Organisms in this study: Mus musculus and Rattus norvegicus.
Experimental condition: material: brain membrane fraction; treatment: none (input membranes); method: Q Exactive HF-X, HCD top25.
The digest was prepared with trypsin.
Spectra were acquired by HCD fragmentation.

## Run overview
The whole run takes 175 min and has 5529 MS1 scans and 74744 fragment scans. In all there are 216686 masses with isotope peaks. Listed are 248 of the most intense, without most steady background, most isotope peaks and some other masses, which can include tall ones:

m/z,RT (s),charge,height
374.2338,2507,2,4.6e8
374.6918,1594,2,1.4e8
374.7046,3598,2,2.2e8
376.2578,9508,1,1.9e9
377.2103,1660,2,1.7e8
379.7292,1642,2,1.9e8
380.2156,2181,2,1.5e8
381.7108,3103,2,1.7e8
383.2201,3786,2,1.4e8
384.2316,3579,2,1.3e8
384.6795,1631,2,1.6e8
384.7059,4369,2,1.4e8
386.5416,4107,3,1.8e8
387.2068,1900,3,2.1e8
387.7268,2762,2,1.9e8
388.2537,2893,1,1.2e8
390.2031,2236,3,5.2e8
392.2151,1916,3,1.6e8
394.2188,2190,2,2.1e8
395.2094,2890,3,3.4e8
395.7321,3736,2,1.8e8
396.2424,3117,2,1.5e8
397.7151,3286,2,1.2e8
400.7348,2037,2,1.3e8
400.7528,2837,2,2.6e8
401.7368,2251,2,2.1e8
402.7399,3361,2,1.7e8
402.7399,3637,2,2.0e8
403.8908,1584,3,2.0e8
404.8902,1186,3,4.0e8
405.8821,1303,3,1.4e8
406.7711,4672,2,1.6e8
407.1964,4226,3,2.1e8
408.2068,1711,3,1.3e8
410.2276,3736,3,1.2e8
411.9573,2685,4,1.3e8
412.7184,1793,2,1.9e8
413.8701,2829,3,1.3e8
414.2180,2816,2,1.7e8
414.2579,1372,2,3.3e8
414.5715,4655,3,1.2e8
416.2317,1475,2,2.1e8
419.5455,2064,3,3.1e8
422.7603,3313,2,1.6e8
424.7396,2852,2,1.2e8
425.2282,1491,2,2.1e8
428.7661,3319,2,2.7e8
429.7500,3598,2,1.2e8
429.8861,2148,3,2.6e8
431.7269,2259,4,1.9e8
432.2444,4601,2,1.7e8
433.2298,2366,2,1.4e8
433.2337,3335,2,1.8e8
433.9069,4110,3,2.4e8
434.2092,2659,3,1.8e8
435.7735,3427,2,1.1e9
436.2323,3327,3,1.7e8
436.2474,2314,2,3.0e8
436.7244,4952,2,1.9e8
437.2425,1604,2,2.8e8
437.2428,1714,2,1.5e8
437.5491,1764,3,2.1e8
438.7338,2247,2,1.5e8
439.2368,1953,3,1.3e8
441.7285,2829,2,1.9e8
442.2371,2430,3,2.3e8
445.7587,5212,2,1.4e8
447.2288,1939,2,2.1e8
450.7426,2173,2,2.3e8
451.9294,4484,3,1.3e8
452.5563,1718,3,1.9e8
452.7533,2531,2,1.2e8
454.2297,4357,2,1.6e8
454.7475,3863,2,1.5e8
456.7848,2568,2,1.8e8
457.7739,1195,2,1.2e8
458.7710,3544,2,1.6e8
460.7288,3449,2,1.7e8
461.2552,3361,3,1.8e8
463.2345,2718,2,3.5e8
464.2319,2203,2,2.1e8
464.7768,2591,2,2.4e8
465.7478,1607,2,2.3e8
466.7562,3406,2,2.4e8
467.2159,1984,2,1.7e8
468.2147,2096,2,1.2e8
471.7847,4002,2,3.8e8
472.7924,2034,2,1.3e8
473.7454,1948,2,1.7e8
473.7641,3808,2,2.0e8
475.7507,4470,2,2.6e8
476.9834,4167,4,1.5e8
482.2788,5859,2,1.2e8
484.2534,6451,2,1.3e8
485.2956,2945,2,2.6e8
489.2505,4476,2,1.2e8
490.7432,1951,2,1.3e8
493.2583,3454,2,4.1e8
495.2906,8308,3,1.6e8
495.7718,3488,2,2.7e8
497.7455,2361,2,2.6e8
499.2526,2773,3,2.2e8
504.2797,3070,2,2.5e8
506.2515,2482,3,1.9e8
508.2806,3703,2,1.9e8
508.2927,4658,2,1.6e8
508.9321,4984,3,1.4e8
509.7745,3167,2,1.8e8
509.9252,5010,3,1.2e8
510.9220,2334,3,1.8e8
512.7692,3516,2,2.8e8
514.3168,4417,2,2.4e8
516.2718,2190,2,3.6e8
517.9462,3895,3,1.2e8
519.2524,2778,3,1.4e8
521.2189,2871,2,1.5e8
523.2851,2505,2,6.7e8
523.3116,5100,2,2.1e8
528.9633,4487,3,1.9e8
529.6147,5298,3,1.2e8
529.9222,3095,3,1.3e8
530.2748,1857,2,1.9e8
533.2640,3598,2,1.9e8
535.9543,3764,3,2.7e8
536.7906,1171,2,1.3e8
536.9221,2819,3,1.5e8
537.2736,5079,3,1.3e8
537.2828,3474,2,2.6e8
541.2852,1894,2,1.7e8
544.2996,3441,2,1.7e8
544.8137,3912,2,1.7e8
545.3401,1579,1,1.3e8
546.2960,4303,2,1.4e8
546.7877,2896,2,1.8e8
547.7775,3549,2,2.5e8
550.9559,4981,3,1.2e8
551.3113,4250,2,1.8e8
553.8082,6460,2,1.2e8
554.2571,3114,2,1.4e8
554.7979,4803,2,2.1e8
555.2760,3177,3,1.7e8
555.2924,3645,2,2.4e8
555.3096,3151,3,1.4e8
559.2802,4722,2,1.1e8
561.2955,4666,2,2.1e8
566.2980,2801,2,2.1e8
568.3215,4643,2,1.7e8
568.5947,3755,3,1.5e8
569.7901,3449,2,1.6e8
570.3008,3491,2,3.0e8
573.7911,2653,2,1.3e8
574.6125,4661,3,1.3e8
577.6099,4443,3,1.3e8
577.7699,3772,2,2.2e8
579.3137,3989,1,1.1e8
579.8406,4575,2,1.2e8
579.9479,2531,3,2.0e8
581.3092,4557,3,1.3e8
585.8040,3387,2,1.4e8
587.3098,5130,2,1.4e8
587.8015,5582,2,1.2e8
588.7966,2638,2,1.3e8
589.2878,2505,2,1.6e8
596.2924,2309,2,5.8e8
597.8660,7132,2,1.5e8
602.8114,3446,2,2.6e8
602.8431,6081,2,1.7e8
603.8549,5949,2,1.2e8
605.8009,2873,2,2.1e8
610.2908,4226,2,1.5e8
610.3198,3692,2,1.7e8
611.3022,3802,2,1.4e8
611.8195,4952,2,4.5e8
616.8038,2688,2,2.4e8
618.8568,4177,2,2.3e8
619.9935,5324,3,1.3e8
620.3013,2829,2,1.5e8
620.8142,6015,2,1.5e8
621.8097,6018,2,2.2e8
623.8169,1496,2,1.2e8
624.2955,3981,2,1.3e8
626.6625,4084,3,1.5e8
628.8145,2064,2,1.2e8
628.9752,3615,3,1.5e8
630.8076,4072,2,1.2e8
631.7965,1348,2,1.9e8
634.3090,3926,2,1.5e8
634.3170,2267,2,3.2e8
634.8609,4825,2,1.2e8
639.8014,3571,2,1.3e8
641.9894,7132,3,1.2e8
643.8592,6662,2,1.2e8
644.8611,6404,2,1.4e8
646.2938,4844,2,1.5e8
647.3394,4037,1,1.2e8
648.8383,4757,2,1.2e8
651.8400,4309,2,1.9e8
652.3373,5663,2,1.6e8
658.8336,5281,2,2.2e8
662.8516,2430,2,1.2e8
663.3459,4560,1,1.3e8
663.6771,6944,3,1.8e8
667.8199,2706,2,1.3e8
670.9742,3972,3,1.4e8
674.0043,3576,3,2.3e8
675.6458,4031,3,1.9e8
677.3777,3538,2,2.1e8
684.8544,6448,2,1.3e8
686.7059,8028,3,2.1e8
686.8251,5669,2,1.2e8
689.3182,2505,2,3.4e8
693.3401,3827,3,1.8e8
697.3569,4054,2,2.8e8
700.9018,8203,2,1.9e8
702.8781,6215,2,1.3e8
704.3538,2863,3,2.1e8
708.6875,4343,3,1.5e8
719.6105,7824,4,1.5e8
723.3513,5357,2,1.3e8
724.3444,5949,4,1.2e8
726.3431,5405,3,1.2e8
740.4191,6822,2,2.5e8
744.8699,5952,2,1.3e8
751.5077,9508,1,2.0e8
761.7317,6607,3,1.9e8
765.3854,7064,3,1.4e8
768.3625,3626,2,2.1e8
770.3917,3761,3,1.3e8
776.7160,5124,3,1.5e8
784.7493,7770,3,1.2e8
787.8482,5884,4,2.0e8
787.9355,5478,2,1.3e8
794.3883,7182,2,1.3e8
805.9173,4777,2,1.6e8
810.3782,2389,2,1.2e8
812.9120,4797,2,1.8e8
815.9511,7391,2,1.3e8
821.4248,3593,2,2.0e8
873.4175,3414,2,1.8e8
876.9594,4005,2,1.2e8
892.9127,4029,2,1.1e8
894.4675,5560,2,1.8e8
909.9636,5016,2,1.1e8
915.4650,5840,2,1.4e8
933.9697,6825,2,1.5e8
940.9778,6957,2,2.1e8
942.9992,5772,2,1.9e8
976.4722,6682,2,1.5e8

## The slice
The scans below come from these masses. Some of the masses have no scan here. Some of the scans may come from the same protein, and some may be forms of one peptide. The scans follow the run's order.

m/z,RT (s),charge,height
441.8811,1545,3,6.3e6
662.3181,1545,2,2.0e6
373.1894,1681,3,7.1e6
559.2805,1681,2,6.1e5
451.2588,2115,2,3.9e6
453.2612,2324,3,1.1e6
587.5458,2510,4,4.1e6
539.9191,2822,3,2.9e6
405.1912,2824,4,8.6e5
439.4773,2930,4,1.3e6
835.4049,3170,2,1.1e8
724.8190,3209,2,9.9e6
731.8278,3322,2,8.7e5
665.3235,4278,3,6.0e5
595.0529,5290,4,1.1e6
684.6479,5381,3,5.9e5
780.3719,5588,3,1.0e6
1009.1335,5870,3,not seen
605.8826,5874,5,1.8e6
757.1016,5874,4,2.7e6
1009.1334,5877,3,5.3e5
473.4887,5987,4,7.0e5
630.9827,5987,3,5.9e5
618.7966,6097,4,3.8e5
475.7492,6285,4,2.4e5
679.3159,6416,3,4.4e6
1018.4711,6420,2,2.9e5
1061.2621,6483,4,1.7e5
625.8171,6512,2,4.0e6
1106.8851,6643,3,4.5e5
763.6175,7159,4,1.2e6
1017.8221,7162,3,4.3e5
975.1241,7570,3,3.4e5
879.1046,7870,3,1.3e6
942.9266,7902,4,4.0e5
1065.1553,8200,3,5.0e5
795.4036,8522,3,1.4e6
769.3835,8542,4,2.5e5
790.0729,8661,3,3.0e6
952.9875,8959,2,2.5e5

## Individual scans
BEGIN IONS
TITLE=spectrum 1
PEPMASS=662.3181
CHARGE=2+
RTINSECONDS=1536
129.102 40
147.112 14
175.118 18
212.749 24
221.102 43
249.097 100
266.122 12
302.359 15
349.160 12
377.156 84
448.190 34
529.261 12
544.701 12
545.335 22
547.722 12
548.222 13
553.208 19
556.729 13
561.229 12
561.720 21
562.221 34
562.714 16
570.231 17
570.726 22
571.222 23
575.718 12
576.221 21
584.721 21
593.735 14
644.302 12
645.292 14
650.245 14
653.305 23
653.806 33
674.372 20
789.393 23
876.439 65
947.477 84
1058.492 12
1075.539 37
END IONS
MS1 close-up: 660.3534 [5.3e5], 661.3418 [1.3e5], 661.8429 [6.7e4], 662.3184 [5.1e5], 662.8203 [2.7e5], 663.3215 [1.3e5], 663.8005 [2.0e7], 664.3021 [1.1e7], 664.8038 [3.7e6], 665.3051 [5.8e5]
Putative peptide: (-17.03)-QHQASDEIREK, probability 99%
Protein: Spectrin beta chain, erythrocytic (Sptb, P15508)
Peak assignments: 129.102 [y1-H2O+], 147.112 [y1+], 221.102 [a2+], 249.097 [b2+], 266.122 [internal-HQ], 349.160 [a3+], 377.156 [b3+], 448.190 [b4+], 529.261 [y9-H2O++], 545.335 [y4+], 650.245 [b6+], 653.305 [p-H2O++], 653.806 [p-NH3++], 674.372 [y5+], 789.393 [y6+], 876.439 [y7+], 947.477 [y8+], 1058.492 [y9-NH3+], 1075.539 [y9+]

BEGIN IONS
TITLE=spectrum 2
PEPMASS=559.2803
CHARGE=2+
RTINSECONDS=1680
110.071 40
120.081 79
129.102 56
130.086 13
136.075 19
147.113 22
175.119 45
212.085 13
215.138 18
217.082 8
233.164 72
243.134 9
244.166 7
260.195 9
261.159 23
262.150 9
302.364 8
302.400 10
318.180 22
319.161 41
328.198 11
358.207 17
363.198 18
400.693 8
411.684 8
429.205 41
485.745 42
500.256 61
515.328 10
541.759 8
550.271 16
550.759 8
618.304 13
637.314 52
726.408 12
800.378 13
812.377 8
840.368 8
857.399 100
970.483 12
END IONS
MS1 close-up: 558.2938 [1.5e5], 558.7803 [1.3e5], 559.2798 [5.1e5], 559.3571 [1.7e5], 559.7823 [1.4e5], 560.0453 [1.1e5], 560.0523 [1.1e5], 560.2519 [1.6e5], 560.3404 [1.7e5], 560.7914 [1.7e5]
Putative peptide: FLGYHHTSR, probability 99%
Protein: Myotubularin-related protein 5 (Sbf1, Q6ZPE2)
Peak assignments: 110.071 [Imm-H], 120.081 [Imm-F], 136.075 [Imm-Y], 175.119 [y1+], 233.164 [a2+], 261.159 [b2+], 262.150 [y2+], 318.180 [b3+], 319.161 [y5++], 363.198 [y3+], 400.693 [y6++], 429.205 [y7++], 485.745 [y8++], 500.256 [y4+], 550.271 [p-H2O++], 618.304 [b5+], 637.314 [y5+], 800.378 [y6+], 840.368 [y7-NH3+], 857.399 [y7+], 970.483 [y8+]

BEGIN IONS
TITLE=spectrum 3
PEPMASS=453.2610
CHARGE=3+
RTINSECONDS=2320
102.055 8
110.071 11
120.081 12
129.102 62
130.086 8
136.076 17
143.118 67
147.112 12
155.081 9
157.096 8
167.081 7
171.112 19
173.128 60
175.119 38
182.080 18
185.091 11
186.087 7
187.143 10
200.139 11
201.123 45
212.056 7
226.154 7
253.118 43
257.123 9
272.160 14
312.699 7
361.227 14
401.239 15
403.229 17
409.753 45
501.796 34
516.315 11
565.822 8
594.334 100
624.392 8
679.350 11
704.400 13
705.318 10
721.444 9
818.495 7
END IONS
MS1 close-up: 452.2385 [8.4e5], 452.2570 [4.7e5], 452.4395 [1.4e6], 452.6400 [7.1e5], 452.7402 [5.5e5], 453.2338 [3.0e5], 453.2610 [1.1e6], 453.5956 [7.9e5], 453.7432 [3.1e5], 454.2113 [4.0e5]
Putative peptide: AVGGAPSPPPPVRR, probability 99%
Protein: TBC1 domain family member 10B (Tbc1d10b, Q8BHL3)
Peak assignments: 129.102 [internal-VG-CO], 143.118 [a2+], 157.096 [internal-VG], 167.081 [internal-PS-H2O], 171.112 [b2+], 175.119 [y1+], 185.091 [internal-PS], 186.087 [internal-GGA], 200.139 [a3+], 312.699 [y5++], 361.227 [y6++], 401.239 [y7-NH3++], 409.753 [y7++], 501.796 [y9++], 565.822 [y11++], 594.334 [y12++], 624.392 [y5+], 721.444 [y6+], 818.495 [y7+]

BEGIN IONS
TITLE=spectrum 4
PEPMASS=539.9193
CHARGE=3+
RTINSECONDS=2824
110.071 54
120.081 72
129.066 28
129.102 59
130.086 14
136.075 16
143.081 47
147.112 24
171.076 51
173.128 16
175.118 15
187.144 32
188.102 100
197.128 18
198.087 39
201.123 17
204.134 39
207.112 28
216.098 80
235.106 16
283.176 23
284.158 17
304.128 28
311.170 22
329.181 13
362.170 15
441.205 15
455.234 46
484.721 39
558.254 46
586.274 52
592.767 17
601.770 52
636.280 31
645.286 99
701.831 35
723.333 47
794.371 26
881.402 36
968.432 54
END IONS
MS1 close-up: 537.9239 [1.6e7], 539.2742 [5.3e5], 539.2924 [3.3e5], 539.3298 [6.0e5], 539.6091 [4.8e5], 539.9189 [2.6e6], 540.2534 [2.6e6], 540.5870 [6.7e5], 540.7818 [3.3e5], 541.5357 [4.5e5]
Putative peptide: NTLSSFSSAHMGGHGK, probability 99%
Protein: Myotubularin-related protein 5 (Sbf1, Q6ZPE2)
Peak assignments: 110.071 [Imm-H], 120.081 [Imm-F], 129.102 [y1-H2O+], 130.086 [y1-NH3+], 147.112 [y1+], 173.128 [internal-LS-CO], 188.102 [a2+], 198.087 [b2-H2O+], 201.123 [internal-LS], 204.134 [y2+], 207.112 [internal-SF-CO], 216.098 [b2+], 235.106 [internal-SF], 311.170 [b3-H2O+], 329.181 [b3+], 362.170 [y7++], 441.205 [y9++], 455.234 [y5+], 484.721 [y10++], 558.254 [y11++], 586.274 [y6+], 592.767 [y12-H2O++], 601.770 [y12++], 636.280 [y13-H2O++], 645.286 [y13++], 701.831 [y14++], 723.333 [y7+], 794.371 [y8+], 881.402 [y9+], 968.432 [y10+]

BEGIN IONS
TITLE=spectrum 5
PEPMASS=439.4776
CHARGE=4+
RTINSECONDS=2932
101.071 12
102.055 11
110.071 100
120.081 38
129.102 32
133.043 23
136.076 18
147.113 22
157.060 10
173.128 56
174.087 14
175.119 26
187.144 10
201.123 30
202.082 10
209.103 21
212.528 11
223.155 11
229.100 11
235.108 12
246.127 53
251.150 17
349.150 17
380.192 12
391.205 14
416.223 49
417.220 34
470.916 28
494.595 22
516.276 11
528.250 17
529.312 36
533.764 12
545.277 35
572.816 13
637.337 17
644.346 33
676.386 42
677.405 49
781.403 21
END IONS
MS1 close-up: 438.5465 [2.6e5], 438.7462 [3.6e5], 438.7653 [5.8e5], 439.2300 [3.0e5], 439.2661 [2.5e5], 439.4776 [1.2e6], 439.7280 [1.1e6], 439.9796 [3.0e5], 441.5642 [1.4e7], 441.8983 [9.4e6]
Putative peptide: C(+57.02)LAHELHLHVQQNR, probability 99%
Protein: Myotubularin-related protein 5 (Sbf1, Q6ZPE2)
Peak assignments: 101.071 [Imm-Q], 102.055 [Imm-E], 110.071 [Imm-H], 133.043 [a1+], 175.119 [y1+], 209.103 [internal-AH], 223.155 [internal-LH-CO], 246.127 [a2+], 251.150 [internal-LH], 380.192 [internal-HEL], 391.205 [y6++], 417.220 [y3+], 470.916 [y11+++], 494.595 [y12+++], 516.276 [y8++], 528.250 [y4-NH3+], 545.277 [y4+], 572.816 [y9++], 637.337 [y10++], 644.346 [y5+], 781.403 [y6+]

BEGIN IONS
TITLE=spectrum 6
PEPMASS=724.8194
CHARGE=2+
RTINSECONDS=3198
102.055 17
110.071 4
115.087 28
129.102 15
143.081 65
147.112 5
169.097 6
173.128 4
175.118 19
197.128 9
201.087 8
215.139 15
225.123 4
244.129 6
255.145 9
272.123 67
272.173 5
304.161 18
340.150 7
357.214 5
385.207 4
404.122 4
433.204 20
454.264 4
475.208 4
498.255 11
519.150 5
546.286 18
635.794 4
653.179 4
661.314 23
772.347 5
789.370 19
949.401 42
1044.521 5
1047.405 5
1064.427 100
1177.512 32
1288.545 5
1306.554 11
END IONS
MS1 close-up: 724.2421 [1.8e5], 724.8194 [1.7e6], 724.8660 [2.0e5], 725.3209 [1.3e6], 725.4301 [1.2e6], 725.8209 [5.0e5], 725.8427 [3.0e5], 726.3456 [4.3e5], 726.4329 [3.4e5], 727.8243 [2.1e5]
Putative peptide: AAEIDC(+57.02)QDIEER, probability 99%
Protein: Spectrin beta chain, erythrocytic (Sptb, P15508)
Peak assignments: 102.055 [Imm-E], 115.087 [a2+], 143.081 [b2+], 175.118 [y1+], 201.087 [internal-AE], 244.129 [a3+], 272.123 [b3+], 304.161 [y2+], 357.214 [a4+], 385.207 [b4+], 404.122 [internal-DC(+57.02)Q], 433.204 [y3+], 475.208 [y7++], 519.150 [internal-DC(+57.02)QD], 546.286 [y4+], 661.314 [y5+], 772.347 [y6-NH3+], 789.370 [y6+], 949.401 [y7+], 1047.405 [y8-NH3+], 1064.427 [y8+], 1177.512 [y9+], 1288.545 [y10-H2O+], 1306.554 [y10+]

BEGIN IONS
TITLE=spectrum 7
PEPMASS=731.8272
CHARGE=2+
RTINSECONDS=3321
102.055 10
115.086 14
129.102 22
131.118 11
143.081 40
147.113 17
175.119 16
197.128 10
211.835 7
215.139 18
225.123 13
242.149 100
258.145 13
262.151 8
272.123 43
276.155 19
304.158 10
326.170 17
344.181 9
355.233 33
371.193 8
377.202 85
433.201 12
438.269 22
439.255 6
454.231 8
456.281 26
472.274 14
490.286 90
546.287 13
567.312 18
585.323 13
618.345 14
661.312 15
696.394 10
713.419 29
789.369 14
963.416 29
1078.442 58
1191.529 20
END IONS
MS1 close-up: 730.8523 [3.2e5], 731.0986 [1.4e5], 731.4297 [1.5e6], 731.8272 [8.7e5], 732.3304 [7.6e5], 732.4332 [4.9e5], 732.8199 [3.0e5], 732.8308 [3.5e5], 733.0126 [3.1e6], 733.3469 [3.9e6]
Against scan 6, this peptide measures about 14.02 Da heavier. The peaks in common include that scan's b2+, b3+, y1+, y2+, y3+, y4+, y5+ and y6+. Shifted by that mass: scan 6's y7+ to 963.416, y8+ to 1078.442, y9+ to 1191.529.
Putative peptide: AAEIDC(+71.04)QDIEER, probability 90%
Protein: Spectrin beta chain, erythrocytic (Sptb, P15508)
Peak assignments: 102.055 [Imm-E], 115.086 [a2+], 143.081 [b2+], 175.119 [y1+], 272.123 [b3+], 304.158 [y2+], 433.201 [y3+], 546.287 [y4+], 661.312 [y5+], 789.369 [y6+], 963.416 [y7+], 1078.442 [y8+], 1191.529 [y9+]

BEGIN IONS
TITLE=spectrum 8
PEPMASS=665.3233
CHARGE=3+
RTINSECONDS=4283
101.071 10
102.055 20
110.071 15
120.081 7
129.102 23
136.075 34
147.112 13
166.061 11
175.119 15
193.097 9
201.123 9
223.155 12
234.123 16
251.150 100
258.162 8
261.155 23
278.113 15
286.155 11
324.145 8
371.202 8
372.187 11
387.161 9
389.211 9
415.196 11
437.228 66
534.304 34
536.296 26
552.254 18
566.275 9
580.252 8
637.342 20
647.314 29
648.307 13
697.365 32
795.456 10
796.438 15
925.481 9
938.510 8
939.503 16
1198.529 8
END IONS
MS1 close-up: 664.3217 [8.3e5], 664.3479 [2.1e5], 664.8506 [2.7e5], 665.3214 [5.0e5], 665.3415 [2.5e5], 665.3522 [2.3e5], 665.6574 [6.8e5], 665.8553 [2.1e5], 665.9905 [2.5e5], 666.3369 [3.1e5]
Putative peptide: LHSVEASSEEEVYPYVR, probability 99%
Protein: Vacuolar protein sorting-associated protein 8 homolog (Vps8, Q0P5W1)
Peak assignments: 102.055 [Imm-E], 110.071 [Imm-H], 136.075 [Imm-Y], 175.119 [y1+], 223.155 [a2+], 251.150 [b2+], 534.304 [y4+], 637.342 [b6+], 697.365 [y5+], 796.438 [y6+], 925.481 [y7+], 1198.529 [b11+]

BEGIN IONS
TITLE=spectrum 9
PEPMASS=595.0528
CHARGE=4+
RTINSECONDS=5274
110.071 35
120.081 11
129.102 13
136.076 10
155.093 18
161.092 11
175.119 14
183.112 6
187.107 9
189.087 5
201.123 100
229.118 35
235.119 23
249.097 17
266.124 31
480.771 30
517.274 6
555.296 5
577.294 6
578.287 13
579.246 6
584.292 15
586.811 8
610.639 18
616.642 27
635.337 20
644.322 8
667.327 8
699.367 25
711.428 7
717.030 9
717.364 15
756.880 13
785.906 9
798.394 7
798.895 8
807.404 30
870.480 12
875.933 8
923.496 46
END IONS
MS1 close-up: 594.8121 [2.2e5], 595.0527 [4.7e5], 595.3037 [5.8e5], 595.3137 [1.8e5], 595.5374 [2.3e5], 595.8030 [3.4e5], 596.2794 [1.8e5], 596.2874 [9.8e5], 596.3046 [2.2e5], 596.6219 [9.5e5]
Putative peptide: DLLSTPHTN(+0.98)GAPPDSGFLRPQR, probability 80% / none of these, probability 20%
Protein: Myotubularin-related protein 5 (Sbf1, Q6ZPE2), if the peptide is right
Peak assignments: 110.071 [Imm-H], 120.081 [Imm-F], 161.092 [internal-ST-CO], 175.119 [y1+], 189.087 [internal-ST], 201.123 [a2+], 229.118 [b2+], 235.119 [internal-PH], 480.771 [y8++], 579.246 [internal-PHTN(+0.98)GA], 584.292 [y16+++], 586.811 [y10++], 616.642 [y17+++], 635.337 [y11++], 699.367 [y13++], 717.030 [y20+++], 717.364 [y20+++ isotope], 756.880 [y14++], 798.394 [y15-H2O++], 798.895 [y15-NH3++], 807.404 [y15++], 875.933 [y16++]

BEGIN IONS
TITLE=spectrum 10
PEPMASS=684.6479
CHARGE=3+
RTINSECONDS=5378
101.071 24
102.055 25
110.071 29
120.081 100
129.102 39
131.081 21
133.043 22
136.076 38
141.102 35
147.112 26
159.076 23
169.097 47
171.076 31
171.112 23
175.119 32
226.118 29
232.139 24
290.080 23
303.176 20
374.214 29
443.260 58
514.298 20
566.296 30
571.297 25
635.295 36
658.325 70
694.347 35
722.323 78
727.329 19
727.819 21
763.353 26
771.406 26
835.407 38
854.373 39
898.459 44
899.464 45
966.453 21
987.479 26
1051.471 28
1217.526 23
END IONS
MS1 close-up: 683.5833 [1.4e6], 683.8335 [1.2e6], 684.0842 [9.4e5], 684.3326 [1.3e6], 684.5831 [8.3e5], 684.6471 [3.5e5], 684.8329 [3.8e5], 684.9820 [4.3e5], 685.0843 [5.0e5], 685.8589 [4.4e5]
Putative peptide: VSHLEQC(+57.02)FSELSNM(+15.99)AAGR, probability 99%
Protein: Spectrin beta chain, erythrocytic (Sptb, P15508)
Peak assignments: 101.071 [Imm-Q], 102.055 [Imm-E], 110.071 [Imm-H], 120.081 [Imm-F], 133.043 [Imm-C(cam)], 169.097 [b2-H2O+], 175.119 [y1+], 232.139 [y2+], 303.176 [y3+], 374.214 [y4+], 566.296 [b5+], 571.297 [y6-CH4SO+], 635.295 [y6+], 658.325 [y7-CH4SO+], 694.347 [b6+], 722.323 [y7+], 771.406 [y8-CH4SO+], 835.407 [y8+], 854.373 [b7+], 987.479 [y10-CH4SO+], 1051.471 [y10+], 1217.526 [b10+]

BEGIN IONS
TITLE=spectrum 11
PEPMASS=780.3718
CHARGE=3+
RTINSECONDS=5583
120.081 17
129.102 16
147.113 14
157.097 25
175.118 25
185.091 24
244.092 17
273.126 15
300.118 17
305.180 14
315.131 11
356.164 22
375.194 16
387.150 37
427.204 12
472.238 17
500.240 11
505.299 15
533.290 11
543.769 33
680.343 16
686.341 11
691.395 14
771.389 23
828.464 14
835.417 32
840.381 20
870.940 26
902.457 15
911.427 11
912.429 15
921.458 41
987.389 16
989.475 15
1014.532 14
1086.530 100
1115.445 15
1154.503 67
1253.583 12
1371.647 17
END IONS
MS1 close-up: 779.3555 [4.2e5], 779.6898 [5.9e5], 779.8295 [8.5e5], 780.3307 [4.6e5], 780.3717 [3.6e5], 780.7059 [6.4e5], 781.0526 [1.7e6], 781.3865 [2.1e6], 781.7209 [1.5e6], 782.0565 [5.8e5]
Putative peptide: RVYNFC(+57.02)AQDVPSAQQWVDR, probability 99%
Protein: Myotubularin-related protein 5 (Sbf1, Q6ZPE2)
Peak assignments: 120.081 [b2-NH3++], 175.118 [y1+], 244.092 [internal-QD], 315.131 [internal-AQD], 533.290 [b4+], 543.769 [y9++], 680.343 [b5+], 840.381 [b6+], 902.457 [y7+], 911.427 [b7+], 989.475 [y8+], 1086.530 [y9+], 1154.503 [b9+], 1253.583 [b10+]
Further peaks fit a co-eluting peptide: SPSDITAGAGLGDGQWHSVSLSAK [z=3] - 147.113 [y1+], 185.091 [b2+], 305.180 [y3+], 387.150 [b4+], 500.240 [b5+], 505.299 [y5+], 691.395 [y7+], 828.464 [y8+], 1014.532 [y9+], 1371.647 [y13+]

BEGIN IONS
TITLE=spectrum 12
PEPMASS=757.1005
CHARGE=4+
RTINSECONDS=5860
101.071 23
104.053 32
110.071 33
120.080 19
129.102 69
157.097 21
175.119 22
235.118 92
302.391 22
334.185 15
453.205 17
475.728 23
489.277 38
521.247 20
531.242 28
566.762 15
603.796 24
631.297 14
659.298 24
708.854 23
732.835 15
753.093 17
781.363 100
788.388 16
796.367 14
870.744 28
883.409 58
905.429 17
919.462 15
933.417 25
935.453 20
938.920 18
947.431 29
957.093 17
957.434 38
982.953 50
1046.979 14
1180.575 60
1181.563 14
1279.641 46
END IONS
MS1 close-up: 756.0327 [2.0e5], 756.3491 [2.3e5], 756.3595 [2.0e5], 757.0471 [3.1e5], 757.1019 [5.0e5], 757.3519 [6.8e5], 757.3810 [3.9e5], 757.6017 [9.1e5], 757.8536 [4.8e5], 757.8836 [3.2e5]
Putative peptide: GVMEHLEHQAQGFPEEFRDSPDVTNR, probability 99%
Protein: Spectrin beta chain, erythrocytic (Sptb, P15508)
Peak assignments: 101.071 [Imm-Q], 104.053 [Imm-M], 110.071 [Imm-H], 120.080 [Imm-F], 129.102 [a2+], 157.097 [b2+], 175.119 [y1+], 489.277 [y4+], 521.247 [b14+++], 531.242 [b9++], 566.762 [b10++], 603.796 [y10++], 659.298 [b12++], 732.835 [b13++], 781.363 [b14++], 788.388 [y7+], 796.367 [b7+], 883.409 [y15++], 905.429 [a8+], 933.417 [b8+], 938.920 [y16-NH3++], 947.431 [y16++], 957.093 [y24+++], 957.434 [y24+++ isotope], 982.953 [y17++], 1046.979 [y18++]

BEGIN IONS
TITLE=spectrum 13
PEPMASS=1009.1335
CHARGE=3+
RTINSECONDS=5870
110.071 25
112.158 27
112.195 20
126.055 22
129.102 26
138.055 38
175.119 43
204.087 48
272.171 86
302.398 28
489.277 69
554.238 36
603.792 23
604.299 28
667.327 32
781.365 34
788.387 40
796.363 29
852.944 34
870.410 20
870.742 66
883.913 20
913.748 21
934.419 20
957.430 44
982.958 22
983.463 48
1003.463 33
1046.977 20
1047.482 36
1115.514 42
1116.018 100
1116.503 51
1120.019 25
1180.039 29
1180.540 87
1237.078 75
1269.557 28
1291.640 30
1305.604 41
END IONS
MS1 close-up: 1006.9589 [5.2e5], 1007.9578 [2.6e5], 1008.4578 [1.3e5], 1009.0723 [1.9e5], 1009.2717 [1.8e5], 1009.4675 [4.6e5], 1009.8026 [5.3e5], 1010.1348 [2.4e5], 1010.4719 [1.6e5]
Same neutral mass as scan 12, in a different charge state and at about the same time. The peaks in common include scan 12's b7+, b14++, y1+, y4+, y7+, y10++, y17++ and y18++.
Putative peptide: GVMEHLEHQAQGFPEEFRDSPDVTNR, probability 90%
Protein: Spectrin beta chain, erythrocytic (Sptb, P15508)
Peak assignments: 110.071 [Imm-H], 129.102 [a2+], 175.119 [y1+], 489.277 [y4+], 554.238 [b5+], 603.792 [y10++], 604.299 [y5+], 667.327 [b6+], 781.365 [b14++], 788.387 [y7+], 796.363 [b7+], 982.958 [y17++], 983.463 [y17++ isotope], 1003.463 [p-NH3+++], 1046.977 [y18++], 1047.482 [y18++ isotope], 1115.514 [y19++], 1116.018 [y19++ isotope], 1116.503 [y19++ 2nd isotope], 1180.039 [y20++]

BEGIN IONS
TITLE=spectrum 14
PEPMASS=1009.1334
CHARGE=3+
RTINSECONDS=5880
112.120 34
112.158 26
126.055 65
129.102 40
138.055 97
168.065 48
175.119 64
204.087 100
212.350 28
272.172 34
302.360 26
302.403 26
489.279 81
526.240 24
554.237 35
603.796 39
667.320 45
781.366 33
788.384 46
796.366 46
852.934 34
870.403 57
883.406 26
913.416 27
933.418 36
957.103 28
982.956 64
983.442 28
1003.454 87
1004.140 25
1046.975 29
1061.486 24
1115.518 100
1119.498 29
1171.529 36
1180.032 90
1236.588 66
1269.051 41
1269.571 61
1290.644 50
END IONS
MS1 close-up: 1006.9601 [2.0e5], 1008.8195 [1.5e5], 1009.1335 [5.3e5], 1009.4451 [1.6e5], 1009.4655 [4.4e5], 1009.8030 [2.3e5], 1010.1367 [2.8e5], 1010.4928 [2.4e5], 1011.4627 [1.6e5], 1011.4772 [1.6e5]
The same precursor as scan 13 and at about the same time. Shared peaks include scan 13's y1+, y4+, y7+, y10++, y17++, y18++, y19++ and y20++.
Putative peptide: GVMEHLEHQAQGFPEEFRDSPDVTNR, probability 90%
Protein: Spectrin beta chain, erythrocytic (Sptb, P15508)
Peak assignments: 129.102 [a2+], 175.119 [y1+], 489.279 [y4+], 526.240 [a5+], 554.237 [b5+], 603.796 [y10++], 667.320 [b6+], 781.366 [b14++], 788.384 [y7+], 796.366 [b7+], 883.406 [y15++], 913.416 [y23+++], 933.418 [b8+], 957.103 [y24+++], 982.956 [y17++], 983.442 [y17++ isotope], 1003.454 [p-NH3+++], 1046.975 [y18++], 1061.486 [b9+], 1115.518 [y19++], 1119.498 [b19++], 1171.529 [y20-NH3++], 1180.032 [y20++], 1236.588 [y21++], 1269.051 [b22++], 1269.571 [b22++ isotope]

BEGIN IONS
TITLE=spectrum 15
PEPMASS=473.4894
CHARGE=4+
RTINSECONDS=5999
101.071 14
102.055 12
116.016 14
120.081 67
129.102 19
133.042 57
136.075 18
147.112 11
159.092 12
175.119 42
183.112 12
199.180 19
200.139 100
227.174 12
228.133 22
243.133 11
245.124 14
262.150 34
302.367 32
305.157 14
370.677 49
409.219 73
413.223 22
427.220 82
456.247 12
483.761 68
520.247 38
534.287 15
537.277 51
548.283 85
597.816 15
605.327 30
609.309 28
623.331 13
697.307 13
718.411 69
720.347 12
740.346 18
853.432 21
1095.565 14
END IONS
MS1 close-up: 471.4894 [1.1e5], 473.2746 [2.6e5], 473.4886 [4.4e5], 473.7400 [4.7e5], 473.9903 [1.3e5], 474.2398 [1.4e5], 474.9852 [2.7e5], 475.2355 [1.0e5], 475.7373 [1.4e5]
Putative peptide: SDRLHMLLEVC(+57.02)QFSR, probability 99%
Protein: Spectrin beta chain, erythrocytic (Sptb, P15508)
Peak assignments: 101.071 [Imm-Q], 102.055 [Imm-E], 120.081 [Imm-F], 133.042 [Imm-C(cam)], 175.119 [y1+], 199.180 [internal-LL-CO], 227.174 [internal-LL], 243.133 [internal-LE], 245.124 [y2-NH3+], 262.150 [y2+], 305.157 [b5++], 370.677 [b6++], 409.219 [y3+], 427.220 [b7++], 483.761 [b8++], 520.247 [y4-NH3+], 537.277 [y4+], 548.283 [b9++], 597.816 [b10++], 609.309 [b5+], 697.307 [y5+], 740.346 [b6+], 853.432 [b7+], 1095.565 [b9+]

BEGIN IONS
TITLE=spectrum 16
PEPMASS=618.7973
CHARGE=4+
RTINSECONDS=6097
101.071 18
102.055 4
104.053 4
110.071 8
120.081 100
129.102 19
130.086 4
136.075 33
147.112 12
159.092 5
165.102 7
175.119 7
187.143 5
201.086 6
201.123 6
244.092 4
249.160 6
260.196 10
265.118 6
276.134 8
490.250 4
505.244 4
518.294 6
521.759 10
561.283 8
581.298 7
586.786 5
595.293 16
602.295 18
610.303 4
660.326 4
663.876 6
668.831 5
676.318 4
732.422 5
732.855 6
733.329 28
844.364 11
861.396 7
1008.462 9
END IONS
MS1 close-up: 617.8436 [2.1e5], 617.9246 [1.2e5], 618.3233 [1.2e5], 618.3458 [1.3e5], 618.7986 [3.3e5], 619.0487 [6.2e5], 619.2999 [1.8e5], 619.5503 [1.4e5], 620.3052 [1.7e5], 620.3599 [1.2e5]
Putative peptide: KKDLQDAENFFQFQGDADDLK, probability 99%
Protein: Spectrin beta chain, erythrocytic (Sptb, P15508)
Peak assignments: 101.071 [Imm-Q], 102.055 [Imm-E], 120.081 [Imm-F], 129.102 [b2++], 130.086 [y1-NH3+], 147.112 [y1+], 201.086 [internal-AE], 244.092 [internal-QD], 260.196 [y2+], 276.134 [internal-FQ], 490.250 [y4+], 521.759 [b9++], 561.283 [y5+], 586.786 [b10-NH3++], 595.293 [b10++], 660.326 [b11-NH3++], 668.831 [b11++], 676.318 [y6+], 732.855 [b12++], 733.329 [y7+], 844.364 [y8-NH3+], 861.396 [y8+], 1008.462 [y9+]

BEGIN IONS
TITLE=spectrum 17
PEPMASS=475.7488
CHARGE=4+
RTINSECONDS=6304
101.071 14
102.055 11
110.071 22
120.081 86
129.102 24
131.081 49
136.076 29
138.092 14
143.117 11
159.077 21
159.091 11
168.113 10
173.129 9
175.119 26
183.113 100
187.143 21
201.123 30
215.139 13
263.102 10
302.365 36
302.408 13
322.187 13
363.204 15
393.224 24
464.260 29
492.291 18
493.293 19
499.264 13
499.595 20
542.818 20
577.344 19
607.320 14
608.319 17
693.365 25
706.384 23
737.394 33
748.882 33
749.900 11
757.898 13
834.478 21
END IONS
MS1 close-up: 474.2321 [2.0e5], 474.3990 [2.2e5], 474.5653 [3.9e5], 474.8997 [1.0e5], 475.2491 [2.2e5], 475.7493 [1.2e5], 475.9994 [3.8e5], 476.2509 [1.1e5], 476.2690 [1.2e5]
Putative peptide: EVSAQWDHLKELAAFR, probability 99%
Protein: Spectrin beta chain, erythrocytic (Sptb, P15508)
Peak assignments: 101.071 [Imm-Q], 102.055 [a1+], 110.071 [Imm-H], 120.081 [Imm-F], 131.081 [internal-SA-CO], 159.077 [internal-SA], 159.091 [Imm-W], 175.119 [y1+], 201.123 [a2+], 322.187 [y2+], 393.224 [y3+], 464.260 [y4+], 542.818 [y9++], 577.344 [y5+], 693.365 [y11++], 706.384 [y6+], 748.882 [y12-NH3++], 834.478 [y7+]

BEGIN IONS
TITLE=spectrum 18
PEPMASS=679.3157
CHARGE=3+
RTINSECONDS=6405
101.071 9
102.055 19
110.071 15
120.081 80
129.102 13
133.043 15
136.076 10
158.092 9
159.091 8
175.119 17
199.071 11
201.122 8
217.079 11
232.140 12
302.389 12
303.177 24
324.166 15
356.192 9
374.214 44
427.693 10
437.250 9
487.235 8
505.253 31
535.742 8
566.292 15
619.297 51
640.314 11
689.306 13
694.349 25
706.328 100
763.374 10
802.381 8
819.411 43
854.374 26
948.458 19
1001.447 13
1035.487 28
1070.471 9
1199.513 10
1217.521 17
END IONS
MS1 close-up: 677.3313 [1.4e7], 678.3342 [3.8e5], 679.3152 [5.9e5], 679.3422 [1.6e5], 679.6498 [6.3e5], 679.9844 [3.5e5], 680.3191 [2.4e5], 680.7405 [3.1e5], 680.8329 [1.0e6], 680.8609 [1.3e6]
Against scan 10, this peptide measures about 16.00 Da lighter. Recurring here: that scan's b5+, b6+, b7+, b10+, y1+, y2+, y3+ and y4+. Shifted by that mass: that scan's y6+ to 619.297, y7+ to 706.328, y8+ to 819.411, y10+ to 1035.487.
Putative peptide: VSHLEQC(+57.02)FSELSNMAAGR, probability 99%
Protein: Spectrin beta chain, erythrocytic (Sptb, P15508)
Peak assignments: 101.071 [Imm-Q], 102.055 [Imm-E], 110.071 [Imm-H], 120.081 [Imm-F], 133.043 [Imm-C(cam)], 158.092 [y1-NH3+], 175.119 [y1+], 199.071 [internal-SE-H2O], 201.122 [internal-LS], 217.079 [internal-SE], 232.140 [y2+], 303.177 [y3+], 324.166 [b3+], 374.214 [y4+], 427.693 [b7++], 437.250 [b4+], 505.253 [y5+], 535.742 [b9-H2O++], 566.292 [b5+], 619.297 [y6+], 689.306 [y7-NH3+], 694.349 [b6+], 706.328 [y7+], 802.381 [y8-NH3+], 819.411 [y8+], 854.374 [b7+], 948.458 [y9+], 1001.447 [b8+], 1035.487 [y10+], 1070.471 [b9-H2O+], 1199.513 [b10-H2O+], 1217.521 [b10+]

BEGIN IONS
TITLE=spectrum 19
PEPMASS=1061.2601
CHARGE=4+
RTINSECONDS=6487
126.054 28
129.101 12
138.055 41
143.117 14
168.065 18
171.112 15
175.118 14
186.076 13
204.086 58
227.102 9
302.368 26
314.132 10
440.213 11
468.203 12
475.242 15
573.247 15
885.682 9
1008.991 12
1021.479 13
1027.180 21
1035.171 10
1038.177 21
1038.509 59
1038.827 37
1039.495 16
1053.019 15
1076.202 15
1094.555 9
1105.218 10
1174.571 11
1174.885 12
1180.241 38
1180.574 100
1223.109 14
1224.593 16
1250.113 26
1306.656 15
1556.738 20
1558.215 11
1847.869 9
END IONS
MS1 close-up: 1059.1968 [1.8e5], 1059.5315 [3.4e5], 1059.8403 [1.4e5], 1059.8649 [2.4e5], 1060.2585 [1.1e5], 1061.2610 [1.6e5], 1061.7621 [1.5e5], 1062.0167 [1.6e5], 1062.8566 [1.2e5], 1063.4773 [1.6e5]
Putative peptide: AVASEDMPESLPEAEQLLQQHAAIKEEIDAHRDDYHR, probability 90%
Protein: Spectrin beta chain, erythrocytic (Sptb, P15508)
Peak assignments: 143.117 [a2+], 171.112 [b2+], 175.118 [y1+], 314.132 [internal-PES], 440.213 [b5-H2O+], 475.242 [y3+], 573.247 [b6+], 1038.177 [y26+++], 1038.509 [y17++], 1180.241 [y30+++], 1180.574 [y30+++ isotope], 1223.109 [y20++]

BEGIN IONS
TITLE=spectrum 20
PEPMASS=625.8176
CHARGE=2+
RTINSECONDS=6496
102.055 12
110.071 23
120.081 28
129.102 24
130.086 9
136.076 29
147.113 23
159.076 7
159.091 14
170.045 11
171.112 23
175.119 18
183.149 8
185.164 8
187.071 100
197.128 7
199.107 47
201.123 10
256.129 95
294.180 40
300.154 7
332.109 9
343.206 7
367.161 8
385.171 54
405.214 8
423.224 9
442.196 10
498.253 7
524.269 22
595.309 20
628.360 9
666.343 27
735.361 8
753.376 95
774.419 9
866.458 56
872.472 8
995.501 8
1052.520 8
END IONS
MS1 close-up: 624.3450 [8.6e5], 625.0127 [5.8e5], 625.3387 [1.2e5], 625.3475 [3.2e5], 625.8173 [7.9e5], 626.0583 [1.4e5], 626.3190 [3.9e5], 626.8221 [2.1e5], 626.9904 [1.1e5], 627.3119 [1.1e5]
Putative peptide: not identified

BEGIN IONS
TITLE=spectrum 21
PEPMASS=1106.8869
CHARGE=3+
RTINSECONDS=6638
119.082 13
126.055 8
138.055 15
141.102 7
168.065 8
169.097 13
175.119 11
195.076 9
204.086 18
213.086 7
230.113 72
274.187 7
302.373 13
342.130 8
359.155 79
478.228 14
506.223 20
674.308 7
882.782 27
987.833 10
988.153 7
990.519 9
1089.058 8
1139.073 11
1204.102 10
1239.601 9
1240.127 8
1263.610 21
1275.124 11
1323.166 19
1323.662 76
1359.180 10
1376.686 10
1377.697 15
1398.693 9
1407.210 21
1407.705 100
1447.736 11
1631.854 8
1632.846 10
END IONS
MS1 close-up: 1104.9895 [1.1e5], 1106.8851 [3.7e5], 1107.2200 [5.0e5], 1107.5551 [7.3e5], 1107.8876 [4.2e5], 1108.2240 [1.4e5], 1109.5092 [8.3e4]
Putative peptide: TQEFPAPAAETGAETSVALALGTDTQKTEEVR, probability 90%
Protein: TBC1 domain family member 10B (Tbc1d10b, Q8BHL3)
Peak assignments: 141.102 [internal-PA-CO], 169.097 [internal-PA], 175.119 [y1+], 213.086 [b2-NH3+], 230.113 [b2+], 274.187 [y2+], 342.130 [b3-NH3+], 359.155 [b3+], 478.228 [a4+], 506.223 [b4+], 674.308 [b6+], 990.519 [y8+], 1139.073 [y22++], 1263.610 [y11+], 1323.166 [y26++], 1376.686 [y12+], 1377.697 [y12+ isotope], 1398.693 [y28-NH3++], 1407.210 [y28++], 1447.736 [y13+], 1631.854 [y15+], 1632.846 [y15+ isotope]

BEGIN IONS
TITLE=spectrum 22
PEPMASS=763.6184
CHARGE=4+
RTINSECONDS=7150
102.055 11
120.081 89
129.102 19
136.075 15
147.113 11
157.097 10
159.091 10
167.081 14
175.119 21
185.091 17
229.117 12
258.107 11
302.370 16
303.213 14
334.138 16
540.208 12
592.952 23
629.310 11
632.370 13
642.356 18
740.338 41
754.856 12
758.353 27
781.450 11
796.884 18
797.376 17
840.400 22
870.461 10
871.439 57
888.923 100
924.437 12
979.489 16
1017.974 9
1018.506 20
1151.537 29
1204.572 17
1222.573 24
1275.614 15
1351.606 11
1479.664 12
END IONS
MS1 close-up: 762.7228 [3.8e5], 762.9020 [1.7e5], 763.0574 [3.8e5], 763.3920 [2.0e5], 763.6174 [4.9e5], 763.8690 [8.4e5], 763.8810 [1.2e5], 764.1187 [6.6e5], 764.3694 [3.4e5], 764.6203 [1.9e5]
Putative peptide: KEELEELFADAPSLGAEAGDTDMSIEKR, probability 99%
Protein: Spectrin beta chain, erythrocytic (Sptb, P15508)
Peak assignments: 102.055 [Imm-E], 120.081 [Imm-F], 175.119 [y1+], 185.091 [b3-H2O++], 258.107 [internal-ADA], 303.213 [y2+], 334.138 [internal-FAD], 592.952 [y17+++], 629.310 [b5+], 632.370 [y5+], 740.338 [y14++], 758.353 [b6+], 796.884 [y15++], 797.376 [y15++ isotope], 840.400 [y16++], 871.439 [b7+], 888.923 [y17++], 924.437 [y18++], 979.489 [y8+], 1018.506 [b8+], 1151.537 [y10+], 1204.572 [b10+], 1222.573 [y11+], 1275.614 [b11+], 1351.606 [y12+], 1479.664 [y14+]

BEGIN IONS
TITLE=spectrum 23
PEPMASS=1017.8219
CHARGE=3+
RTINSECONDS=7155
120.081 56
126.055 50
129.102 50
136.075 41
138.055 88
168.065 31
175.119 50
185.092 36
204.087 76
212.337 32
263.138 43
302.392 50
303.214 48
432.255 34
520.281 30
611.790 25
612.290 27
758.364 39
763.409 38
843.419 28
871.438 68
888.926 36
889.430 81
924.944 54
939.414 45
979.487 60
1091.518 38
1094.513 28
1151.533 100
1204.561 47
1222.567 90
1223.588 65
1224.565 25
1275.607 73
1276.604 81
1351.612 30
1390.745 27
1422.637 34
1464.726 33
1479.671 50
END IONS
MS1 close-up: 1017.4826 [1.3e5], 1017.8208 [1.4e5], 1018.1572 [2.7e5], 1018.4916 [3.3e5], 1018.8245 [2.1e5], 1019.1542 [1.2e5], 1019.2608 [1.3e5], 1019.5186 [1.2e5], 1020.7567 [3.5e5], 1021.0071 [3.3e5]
Same neutral mass as scan 22, at another charge and at about the same time. Recurring here: that scan's y1+, y2+, y8+, y10+, y11+, y12+, y14+ and y17++.
Putative peptide: KEELEELFADAPSLGAEAGDTDMSIEKR, probability 99%
Protein: Spectrin beta chain, erythrocytic (Sptb, P15508)
Peak assignments: 120.081 [Imm-F], 175.119 [y1+], 185.092 [b3-H2O++], 303.214 [y2+], 432.255 [y3+], 611.790 [y11++], 612.290 [b5-NH3+], 763.409 [y6+], 871.438 [b7+], 888.926 [y17++], 979.487 [y8+], 1094.513 [y9+], 1151.533 [y10+], 1204.561 [b10+], 1222.567 [y11+], 1223.588 [y11+ isotope], 1275.607 [b11+], 1276.604 [y24++], 1351.612 [y12+], 1422.637 [y13+], 1479.671 [y14+]

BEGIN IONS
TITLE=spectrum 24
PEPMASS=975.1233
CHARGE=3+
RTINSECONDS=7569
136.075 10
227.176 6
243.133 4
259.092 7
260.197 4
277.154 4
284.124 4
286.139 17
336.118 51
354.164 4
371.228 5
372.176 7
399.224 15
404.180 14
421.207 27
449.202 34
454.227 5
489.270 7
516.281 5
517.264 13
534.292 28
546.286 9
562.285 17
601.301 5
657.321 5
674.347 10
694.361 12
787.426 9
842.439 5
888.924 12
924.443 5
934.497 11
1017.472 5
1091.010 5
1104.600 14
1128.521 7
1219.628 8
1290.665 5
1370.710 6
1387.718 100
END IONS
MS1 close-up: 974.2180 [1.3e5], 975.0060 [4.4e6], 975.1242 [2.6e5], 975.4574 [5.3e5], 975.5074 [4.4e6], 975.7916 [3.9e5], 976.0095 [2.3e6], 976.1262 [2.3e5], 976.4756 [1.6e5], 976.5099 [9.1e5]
Putative peptide: EELEELFADAPSLGAEAGDTDMSIEKR, probability 60% / none of these, probability 40%
Protein: Spectrin beta chain, erythrocytic (Sptb, P15508), if the peptide is right
Peak assignments: 259.092 [b2+], 354.164 [b3-H2O+], 372.176 [b3+], 888.924 [y17++], 924.443 [y18++], 1017.472 [y20++], 1091.010 [y21++]

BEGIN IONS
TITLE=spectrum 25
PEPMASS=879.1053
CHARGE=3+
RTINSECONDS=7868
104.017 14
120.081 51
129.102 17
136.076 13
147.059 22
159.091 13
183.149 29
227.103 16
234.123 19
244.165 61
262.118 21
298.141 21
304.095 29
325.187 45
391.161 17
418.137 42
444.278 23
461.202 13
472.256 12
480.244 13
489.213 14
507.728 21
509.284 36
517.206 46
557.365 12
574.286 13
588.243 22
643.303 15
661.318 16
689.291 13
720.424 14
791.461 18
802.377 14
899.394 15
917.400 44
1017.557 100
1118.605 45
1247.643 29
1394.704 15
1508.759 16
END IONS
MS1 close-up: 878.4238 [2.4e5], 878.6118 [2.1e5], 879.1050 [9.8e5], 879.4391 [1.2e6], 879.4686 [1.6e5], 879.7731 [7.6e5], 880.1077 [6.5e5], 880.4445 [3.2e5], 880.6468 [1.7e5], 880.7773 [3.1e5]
Putative peptide: unknown

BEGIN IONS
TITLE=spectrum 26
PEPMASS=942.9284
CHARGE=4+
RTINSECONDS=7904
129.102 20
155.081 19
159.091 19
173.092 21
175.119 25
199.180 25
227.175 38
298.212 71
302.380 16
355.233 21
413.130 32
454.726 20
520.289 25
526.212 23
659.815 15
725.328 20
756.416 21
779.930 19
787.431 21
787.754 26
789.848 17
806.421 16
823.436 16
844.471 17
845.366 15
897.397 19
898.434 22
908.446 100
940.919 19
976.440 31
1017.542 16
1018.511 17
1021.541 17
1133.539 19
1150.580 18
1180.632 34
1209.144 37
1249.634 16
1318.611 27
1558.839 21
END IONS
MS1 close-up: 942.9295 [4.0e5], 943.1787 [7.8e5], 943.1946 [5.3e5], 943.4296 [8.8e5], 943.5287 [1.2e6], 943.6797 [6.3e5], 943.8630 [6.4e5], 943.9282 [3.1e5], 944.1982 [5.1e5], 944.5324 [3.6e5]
Putative peptide: EADDLEQWITEKEMVASSQEMGQDFDHVTMLR, probability 90%
Protein: Spectrin beta chain, erythrocytic (Sptb, P15508)
Peak assignments: 159.091 [Imm-W], 173.092 [a2+], 175.119 [y1+], 413.130 [b4-H2O+], 520.289 [y4+], 526.212 [b5-H2O+], 659.815 [y11++], 725.328 [y12++], 756.416 [y6+], 789.848 [y13++], 845.366 [y14-NH3++], 897.397 [y15++], 940.919 [y16++], 976.440 [y17++], 1018.511 [y8+], 1133.539 [y9+], 1318.611 [y11+]
Further peaks fit a co-eluting peptide: IIALGPTGAQFLSPVIVEIPHFASHGR [z=3] - 227.175 [b2+], 298.212 [b3+], 908.446 [y8+], 1021.541 [y9+], 1150.580 [y10+], 1249.634 [y11+], 1558.839 [y14+]

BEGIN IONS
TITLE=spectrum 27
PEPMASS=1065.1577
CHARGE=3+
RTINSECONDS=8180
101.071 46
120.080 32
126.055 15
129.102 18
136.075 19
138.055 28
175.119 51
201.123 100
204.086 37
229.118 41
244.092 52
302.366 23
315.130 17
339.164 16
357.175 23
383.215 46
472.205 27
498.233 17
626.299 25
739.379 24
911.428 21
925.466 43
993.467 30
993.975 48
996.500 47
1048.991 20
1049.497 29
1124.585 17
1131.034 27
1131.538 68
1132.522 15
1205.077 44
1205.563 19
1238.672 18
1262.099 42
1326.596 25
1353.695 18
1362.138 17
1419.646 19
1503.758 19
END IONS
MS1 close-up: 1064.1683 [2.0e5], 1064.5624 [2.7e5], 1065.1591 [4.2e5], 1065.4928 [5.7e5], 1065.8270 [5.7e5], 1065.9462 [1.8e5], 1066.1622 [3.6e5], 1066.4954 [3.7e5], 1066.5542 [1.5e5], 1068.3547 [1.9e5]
Putative peptide: DLQDAENFFQFQGDADDLKAWLQDAHR, probability 99%
Protein: Spectrin beta chain, erythrocytic (Sptb, P15508)
Peak assignments: 101.071 [Imm-Q], 120.080 [Imm-F], 175.119 [y1+], 201.123 [a2+], 229.118 [b2+], 244.092 [internal-QD], 315.130 [internal-QDA], 339.164 [b3-H2O+], 357.175 [b3+], 383.215 [y3+], 472.205 [b4+], 498.233 [y4+], 626.299 [y5+], 739.379 [y6+], 911.428 [y16-NH3++], 925.466 [y7+], 993.467 [y17++], 993.975 [y17++ isotope], 996.500 [y8+], 1048.991 [y18-NH3++], 1049.497 [y18-NH3++ isotope], 1124.585 [y9+], 1131.034 [y19++], 1131.538 [y19++ isotope]

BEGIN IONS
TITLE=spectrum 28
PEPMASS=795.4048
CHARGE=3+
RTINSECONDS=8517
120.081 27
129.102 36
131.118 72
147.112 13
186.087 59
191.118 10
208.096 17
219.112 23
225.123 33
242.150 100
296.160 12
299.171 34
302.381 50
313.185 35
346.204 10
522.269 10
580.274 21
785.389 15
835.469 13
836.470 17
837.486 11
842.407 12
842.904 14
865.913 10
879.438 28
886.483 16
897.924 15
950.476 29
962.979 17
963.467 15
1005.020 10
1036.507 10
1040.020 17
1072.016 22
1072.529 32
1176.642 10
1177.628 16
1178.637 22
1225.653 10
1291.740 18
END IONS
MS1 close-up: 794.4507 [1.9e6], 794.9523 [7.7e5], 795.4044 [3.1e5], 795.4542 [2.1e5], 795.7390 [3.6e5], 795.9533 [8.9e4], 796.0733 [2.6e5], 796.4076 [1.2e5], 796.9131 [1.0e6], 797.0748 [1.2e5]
Putative peptide: LQAFLQDLDDFKAWLSM(+15.99)AQK, probability 99%
Protein: Spectrin beta chain, erythrocytic (Sptb, P15508)
Peak assignments: 120.081 [Imm-F], 129.102 [y1-H2O+], 147.112 [y1+], 191.118 [internal-AF-CO], 219.112 [internal-AF], 225.123 [b2-NH3+], 242.150 [b2+], 296.160 [b3-NH3+], 313.185 [b3+], 346.204 [y3+], 580.274 [y5+], 842.407 [y14++], 842.904 [y14++ isotope], 879.438 [y7+], 886.483 [y8-CH4SO+], 897.924 [y15-NH3++], 950.476 [y8+], 962.979 [y16++], 963.467 [y16++ isotope], 1036.507 [y17++], 1040.020 [y18-CH4SO++], 1072.016 [y18++], 1072.529 [y18++ isotope], 1225.653 [y10+]

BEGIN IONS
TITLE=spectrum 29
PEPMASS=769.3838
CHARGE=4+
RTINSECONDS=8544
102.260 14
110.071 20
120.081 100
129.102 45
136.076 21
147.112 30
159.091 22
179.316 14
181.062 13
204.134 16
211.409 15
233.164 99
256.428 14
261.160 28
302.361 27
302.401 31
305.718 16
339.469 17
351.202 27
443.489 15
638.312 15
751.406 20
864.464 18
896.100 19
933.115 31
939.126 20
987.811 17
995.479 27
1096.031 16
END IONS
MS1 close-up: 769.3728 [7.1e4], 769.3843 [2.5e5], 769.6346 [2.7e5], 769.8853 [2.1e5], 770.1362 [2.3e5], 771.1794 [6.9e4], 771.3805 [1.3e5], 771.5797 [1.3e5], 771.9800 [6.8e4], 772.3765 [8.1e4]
Putative peptide: LFQDMLHSIDWMDEIKAHILSAEFGK, probability 90%
Protein: Spectrin beta chain, erythrocytic (Sptb, P15508)
Peak assignments: 110.071 [Imm-H], 120.081 [Imm-F], 129.102 [y1-H2O+], 147.112 [y1+], 159.091 [Imm-W], 204.134 [y2+], 233.164 [a2+], 261.160 [b2+], 351.202 [y3+], 638.312 [y6+], 896.100 [y23+++], 987.811 [y25+++], 995.479 [y17++]

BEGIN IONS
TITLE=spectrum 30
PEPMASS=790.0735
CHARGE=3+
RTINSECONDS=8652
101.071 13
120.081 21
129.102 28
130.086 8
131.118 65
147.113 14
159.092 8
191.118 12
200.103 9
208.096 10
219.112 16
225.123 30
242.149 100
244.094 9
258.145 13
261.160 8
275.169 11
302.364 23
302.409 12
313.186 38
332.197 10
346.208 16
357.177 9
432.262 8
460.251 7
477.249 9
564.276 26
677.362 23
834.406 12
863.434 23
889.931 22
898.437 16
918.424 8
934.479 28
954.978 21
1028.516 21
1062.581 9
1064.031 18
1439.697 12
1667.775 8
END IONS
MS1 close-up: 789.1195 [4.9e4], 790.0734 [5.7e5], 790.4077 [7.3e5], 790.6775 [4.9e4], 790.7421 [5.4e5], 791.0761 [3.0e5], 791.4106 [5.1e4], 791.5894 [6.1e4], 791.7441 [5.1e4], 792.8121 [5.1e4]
Relative to scan 28, the neutral mass is about 15.99 Da lighter. Shared peaks include scan 28's b2+, b3+, y1+ and y3+. Shifted by that mass, divided by the ion's charge: that scan's y5+ to 564.276, y7+ to 863.434, y8+ to 934.479, y14++ to 834.406, y16++ to 954.978.
Putative peptide: LQAFLQDLDDFKAWLSMAQK, probability 99%
Protein: Spectrin beta chain, erythrocytic (Sptb, P15508)
Peak assignments: 101.071 [Imm-Q], 120.081 [Imm-F], 129.102 [y1-H2O+], 130.086 [y1-NH3+], 147.113 [y1+], 159.092 [Imm-W], 191.118 [internal-AF-CO], 200.103 [internal-QA], 219.112 [internal-AF], 225.123 [b2-NH3+], 242.149 [b2+], 244.094 [internal-QD], 258.145 [y2-NH3+], 261.160 [internal-FL], 275.169 [y2+], 313.186 [b3+], 332.197 [internal-AFL], 346.208 [y3+], 357.177 [internal-LQD], 432.262 [a4+], 460.251 [b4+], 477.249 [y4+], 564.276 [y5+], 677.362 [y6+], 834.406 [y14++], 863.434 [y7+], 889.931 [y15-NH3++], 898.437 [y15++], 934.479 [y8+], 954.978 [y16++], 1028.516 [y17++], 1062.581 [y9+], 1064.031 [y18++], 1439.697 [y12+]

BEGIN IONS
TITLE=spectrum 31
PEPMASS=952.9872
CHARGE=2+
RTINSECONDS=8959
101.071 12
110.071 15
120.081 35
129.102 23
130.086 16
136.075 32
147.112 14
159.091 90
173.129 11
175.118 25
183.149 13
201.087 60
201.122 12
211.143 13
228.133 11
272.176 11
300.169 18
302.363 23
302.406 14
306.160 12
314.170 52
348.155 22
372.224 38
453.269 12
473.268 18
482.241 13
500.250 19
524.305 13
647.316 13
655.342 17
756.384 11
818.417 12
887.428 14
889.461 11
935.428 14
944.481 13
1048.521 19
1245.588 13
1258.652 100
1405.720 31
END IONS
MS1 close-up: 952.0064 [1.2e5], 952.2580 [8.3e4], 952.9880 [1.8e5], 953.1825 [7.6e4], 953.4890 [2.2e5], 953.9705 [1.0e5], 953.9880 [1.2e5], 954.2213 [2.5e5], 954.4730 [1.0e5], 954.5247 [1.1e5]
Putative peptide: EALWFPLLEAMMTPQK, probability 99%
Protein: Vacuolar protein sorting-associated protein 8 homolog (Vps8, Q0P5W1)
Peak assignments: 101.071 [Imm-Q], 120.081 [Imm-F], 129.102 [y1-H2O+], 130.086 [y1-NH3+], 147.112 [y1+], 159.091 [Imm-W], 183.149 [internal-PL-CO], 201.087 [b2+], 211.143 [internal-PL], 272.176 [internal-LW-CO], 300.169 [internal-LW], 314.170 [b3+], 372.224 [y3+], 453.269 [internal-PLLE], 473.268 [y4+], 482.241 [b4-H2O+], 500.250 [b4+], 524.305 [internal-PLLEA], 647.316 [b5+], 655.342 [internal-PLLEAM], 935.428 [y8+], 1048.521 [y9+], 1258.652 [y11+], 1405.720 [y12+]

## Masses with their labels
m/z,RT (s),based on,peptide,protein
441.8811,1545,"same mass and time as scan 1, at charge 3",(-17.03)-QHQASDEIREK,Sptb
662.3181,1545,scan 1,(-17.03)-QHQASDEIREK,Sptb
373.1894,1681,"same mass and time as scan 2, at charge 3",FLGYHHTSR,Sbf1
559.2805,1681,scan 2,FLGYHHTSR,Sbf1
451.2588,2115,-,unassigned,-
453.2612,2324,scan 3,AVGGAPSPPPPVRR,Tbc1d10b
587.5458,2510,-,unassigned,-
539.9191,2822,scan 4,NTLSSFSSAHMGGHGK,Sbf1
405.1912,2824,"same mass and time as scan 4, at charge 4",NTLSSFSSAHMGGHGK,Sbf1
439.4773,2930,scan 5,C(+57.02)LAHELHLHVQQNR,Sbf1
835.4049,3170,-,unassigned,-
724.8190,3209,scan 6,AAEIDC(+57.02)QDIEER,Sptb
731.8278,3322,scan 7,AAEIDC(+71.04)QDIEER,Sptb
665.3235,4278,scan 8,LHSVEASSEEEVYPYVR,Vps8
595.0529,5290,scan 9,DLLSTPHTN(+0.98)GAPPDSGFLRPQR (uncertain),"Sbf1, if the peptide is right"
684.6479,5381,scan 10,VSHLEQC(+57.02)FSELSNM(+15.99)AAGR,Sptb
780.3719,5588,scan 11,RVYNFC(+57.02)AQDVPSAQQWVDR,Sbf1
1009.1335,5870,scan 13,GVMEHLEHQAQGFPEEFRDSPDVTNR,Sptb
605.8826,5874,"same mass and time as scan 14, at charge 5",GVMEHLEHQAQGFPEEFRDSPDVTNR,Sptb
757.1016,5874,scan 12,GVMEHLEHQAQGFPEEFRDSPDVTNR,Sptb
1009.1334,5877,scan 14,GVMEHLEHQAQGFPEEFRDSPDVTNR,Sptb
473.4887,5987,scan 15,SDRLHMLLEVC(+57.02)QFSR,Sptb
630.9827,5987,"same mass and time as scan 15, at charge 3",SDRLHMLLEVC(+57.02)QFSR,Sptb
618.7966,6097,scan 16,KKDLQDAENFFQFQGDADDLK,Sptb
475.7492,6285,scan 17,EVSAQWDHLKELAAFR,Sptb
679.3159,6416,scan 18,VSHLEQC(+57.02)FSELSNMAAGR,Sptb
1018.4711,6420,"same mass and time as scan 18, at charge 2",VSHLEQC(+57.02)FSELSNMAAGR,Sptb
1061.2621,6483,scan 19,AVASEDMPESLPEAEQLLQQHAAIKEEIDAHRDDYHR,Sptb
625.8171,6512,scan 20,unassigned,-
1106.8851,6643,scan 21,TQEFPAPAAETGAETSVALALGTDTQKTEEVR,Tbc1d10b
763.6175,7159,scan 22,KEELEELFADAPSLGAEAGDTDMSIEKR,Sptb
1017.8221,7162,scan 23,KEELEELFADAPSLGAEAGDTDMSIEKR,Sptb
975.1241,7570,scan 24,EELEELFADAPSLGAEAGDTDMSIEKR (uncertain),"Sptb, if the peptide is right"
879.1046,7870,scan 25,unassigned,-
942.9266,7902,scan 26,EADDLEQWITEKEMVASSQEMGQDFDHVTMLR,Sptb
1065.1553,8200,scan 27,DLQDAENFFQFQGDADDLKAWLQDAHR,Sptb
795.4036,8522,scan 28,LQAFLQDLDDFKAWLSM(+15.99)AQK,Sptb
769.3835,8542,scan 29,LFQDMLHSIDWMDEIKAHILSAEFGK,Sptb
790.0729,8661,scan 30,LQAFLQDLDDFKAWLSMAQK,Sptb
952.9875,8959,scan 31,EALWFPLLEAMMTPQK,Vps8

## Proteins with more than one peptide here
- Scans 1, 6, 7, 10, 12, 13, 14, 15, 16, 17, 18, 19, 22, 23, 26, 27, 28, 29 and 30: 13 peptides of Spectrin beta chain, erythrocytic (Sptb, P15508). These scans cover residues 525-550, 604-621, 712-756, 789-814, 1055-1111, 1424-1451, 1539-1550, 1690-1721, 1964-1974 and 1993-2007 of its 2128 residues. Scan 24 may belong here too.
- Scans 2, 4, 5 and 11: 4 peptides of Myotubularin-related protein 5 (Sbf1, Q6ZPE2). These scans cover residues 600-613, 1262-1277, 1510-1518 and 1841-1859 of its 1867 residues. Scan 9 may belong here too.
- Scans 3 and 21: 2 peptides of TBC1 domain family member 10B (Tbc1d10b, Q8BHL3). These scans cover residues 96-127 and 658-671 of its 798 residues.
- Scans 8 and 31: 2 peptides of Vacuolar protein sorting-associated protein 8 homolog (Vps8, Q0P5W1). These scans cover residues 760-776 and 1138-1153 of its 1427 residues.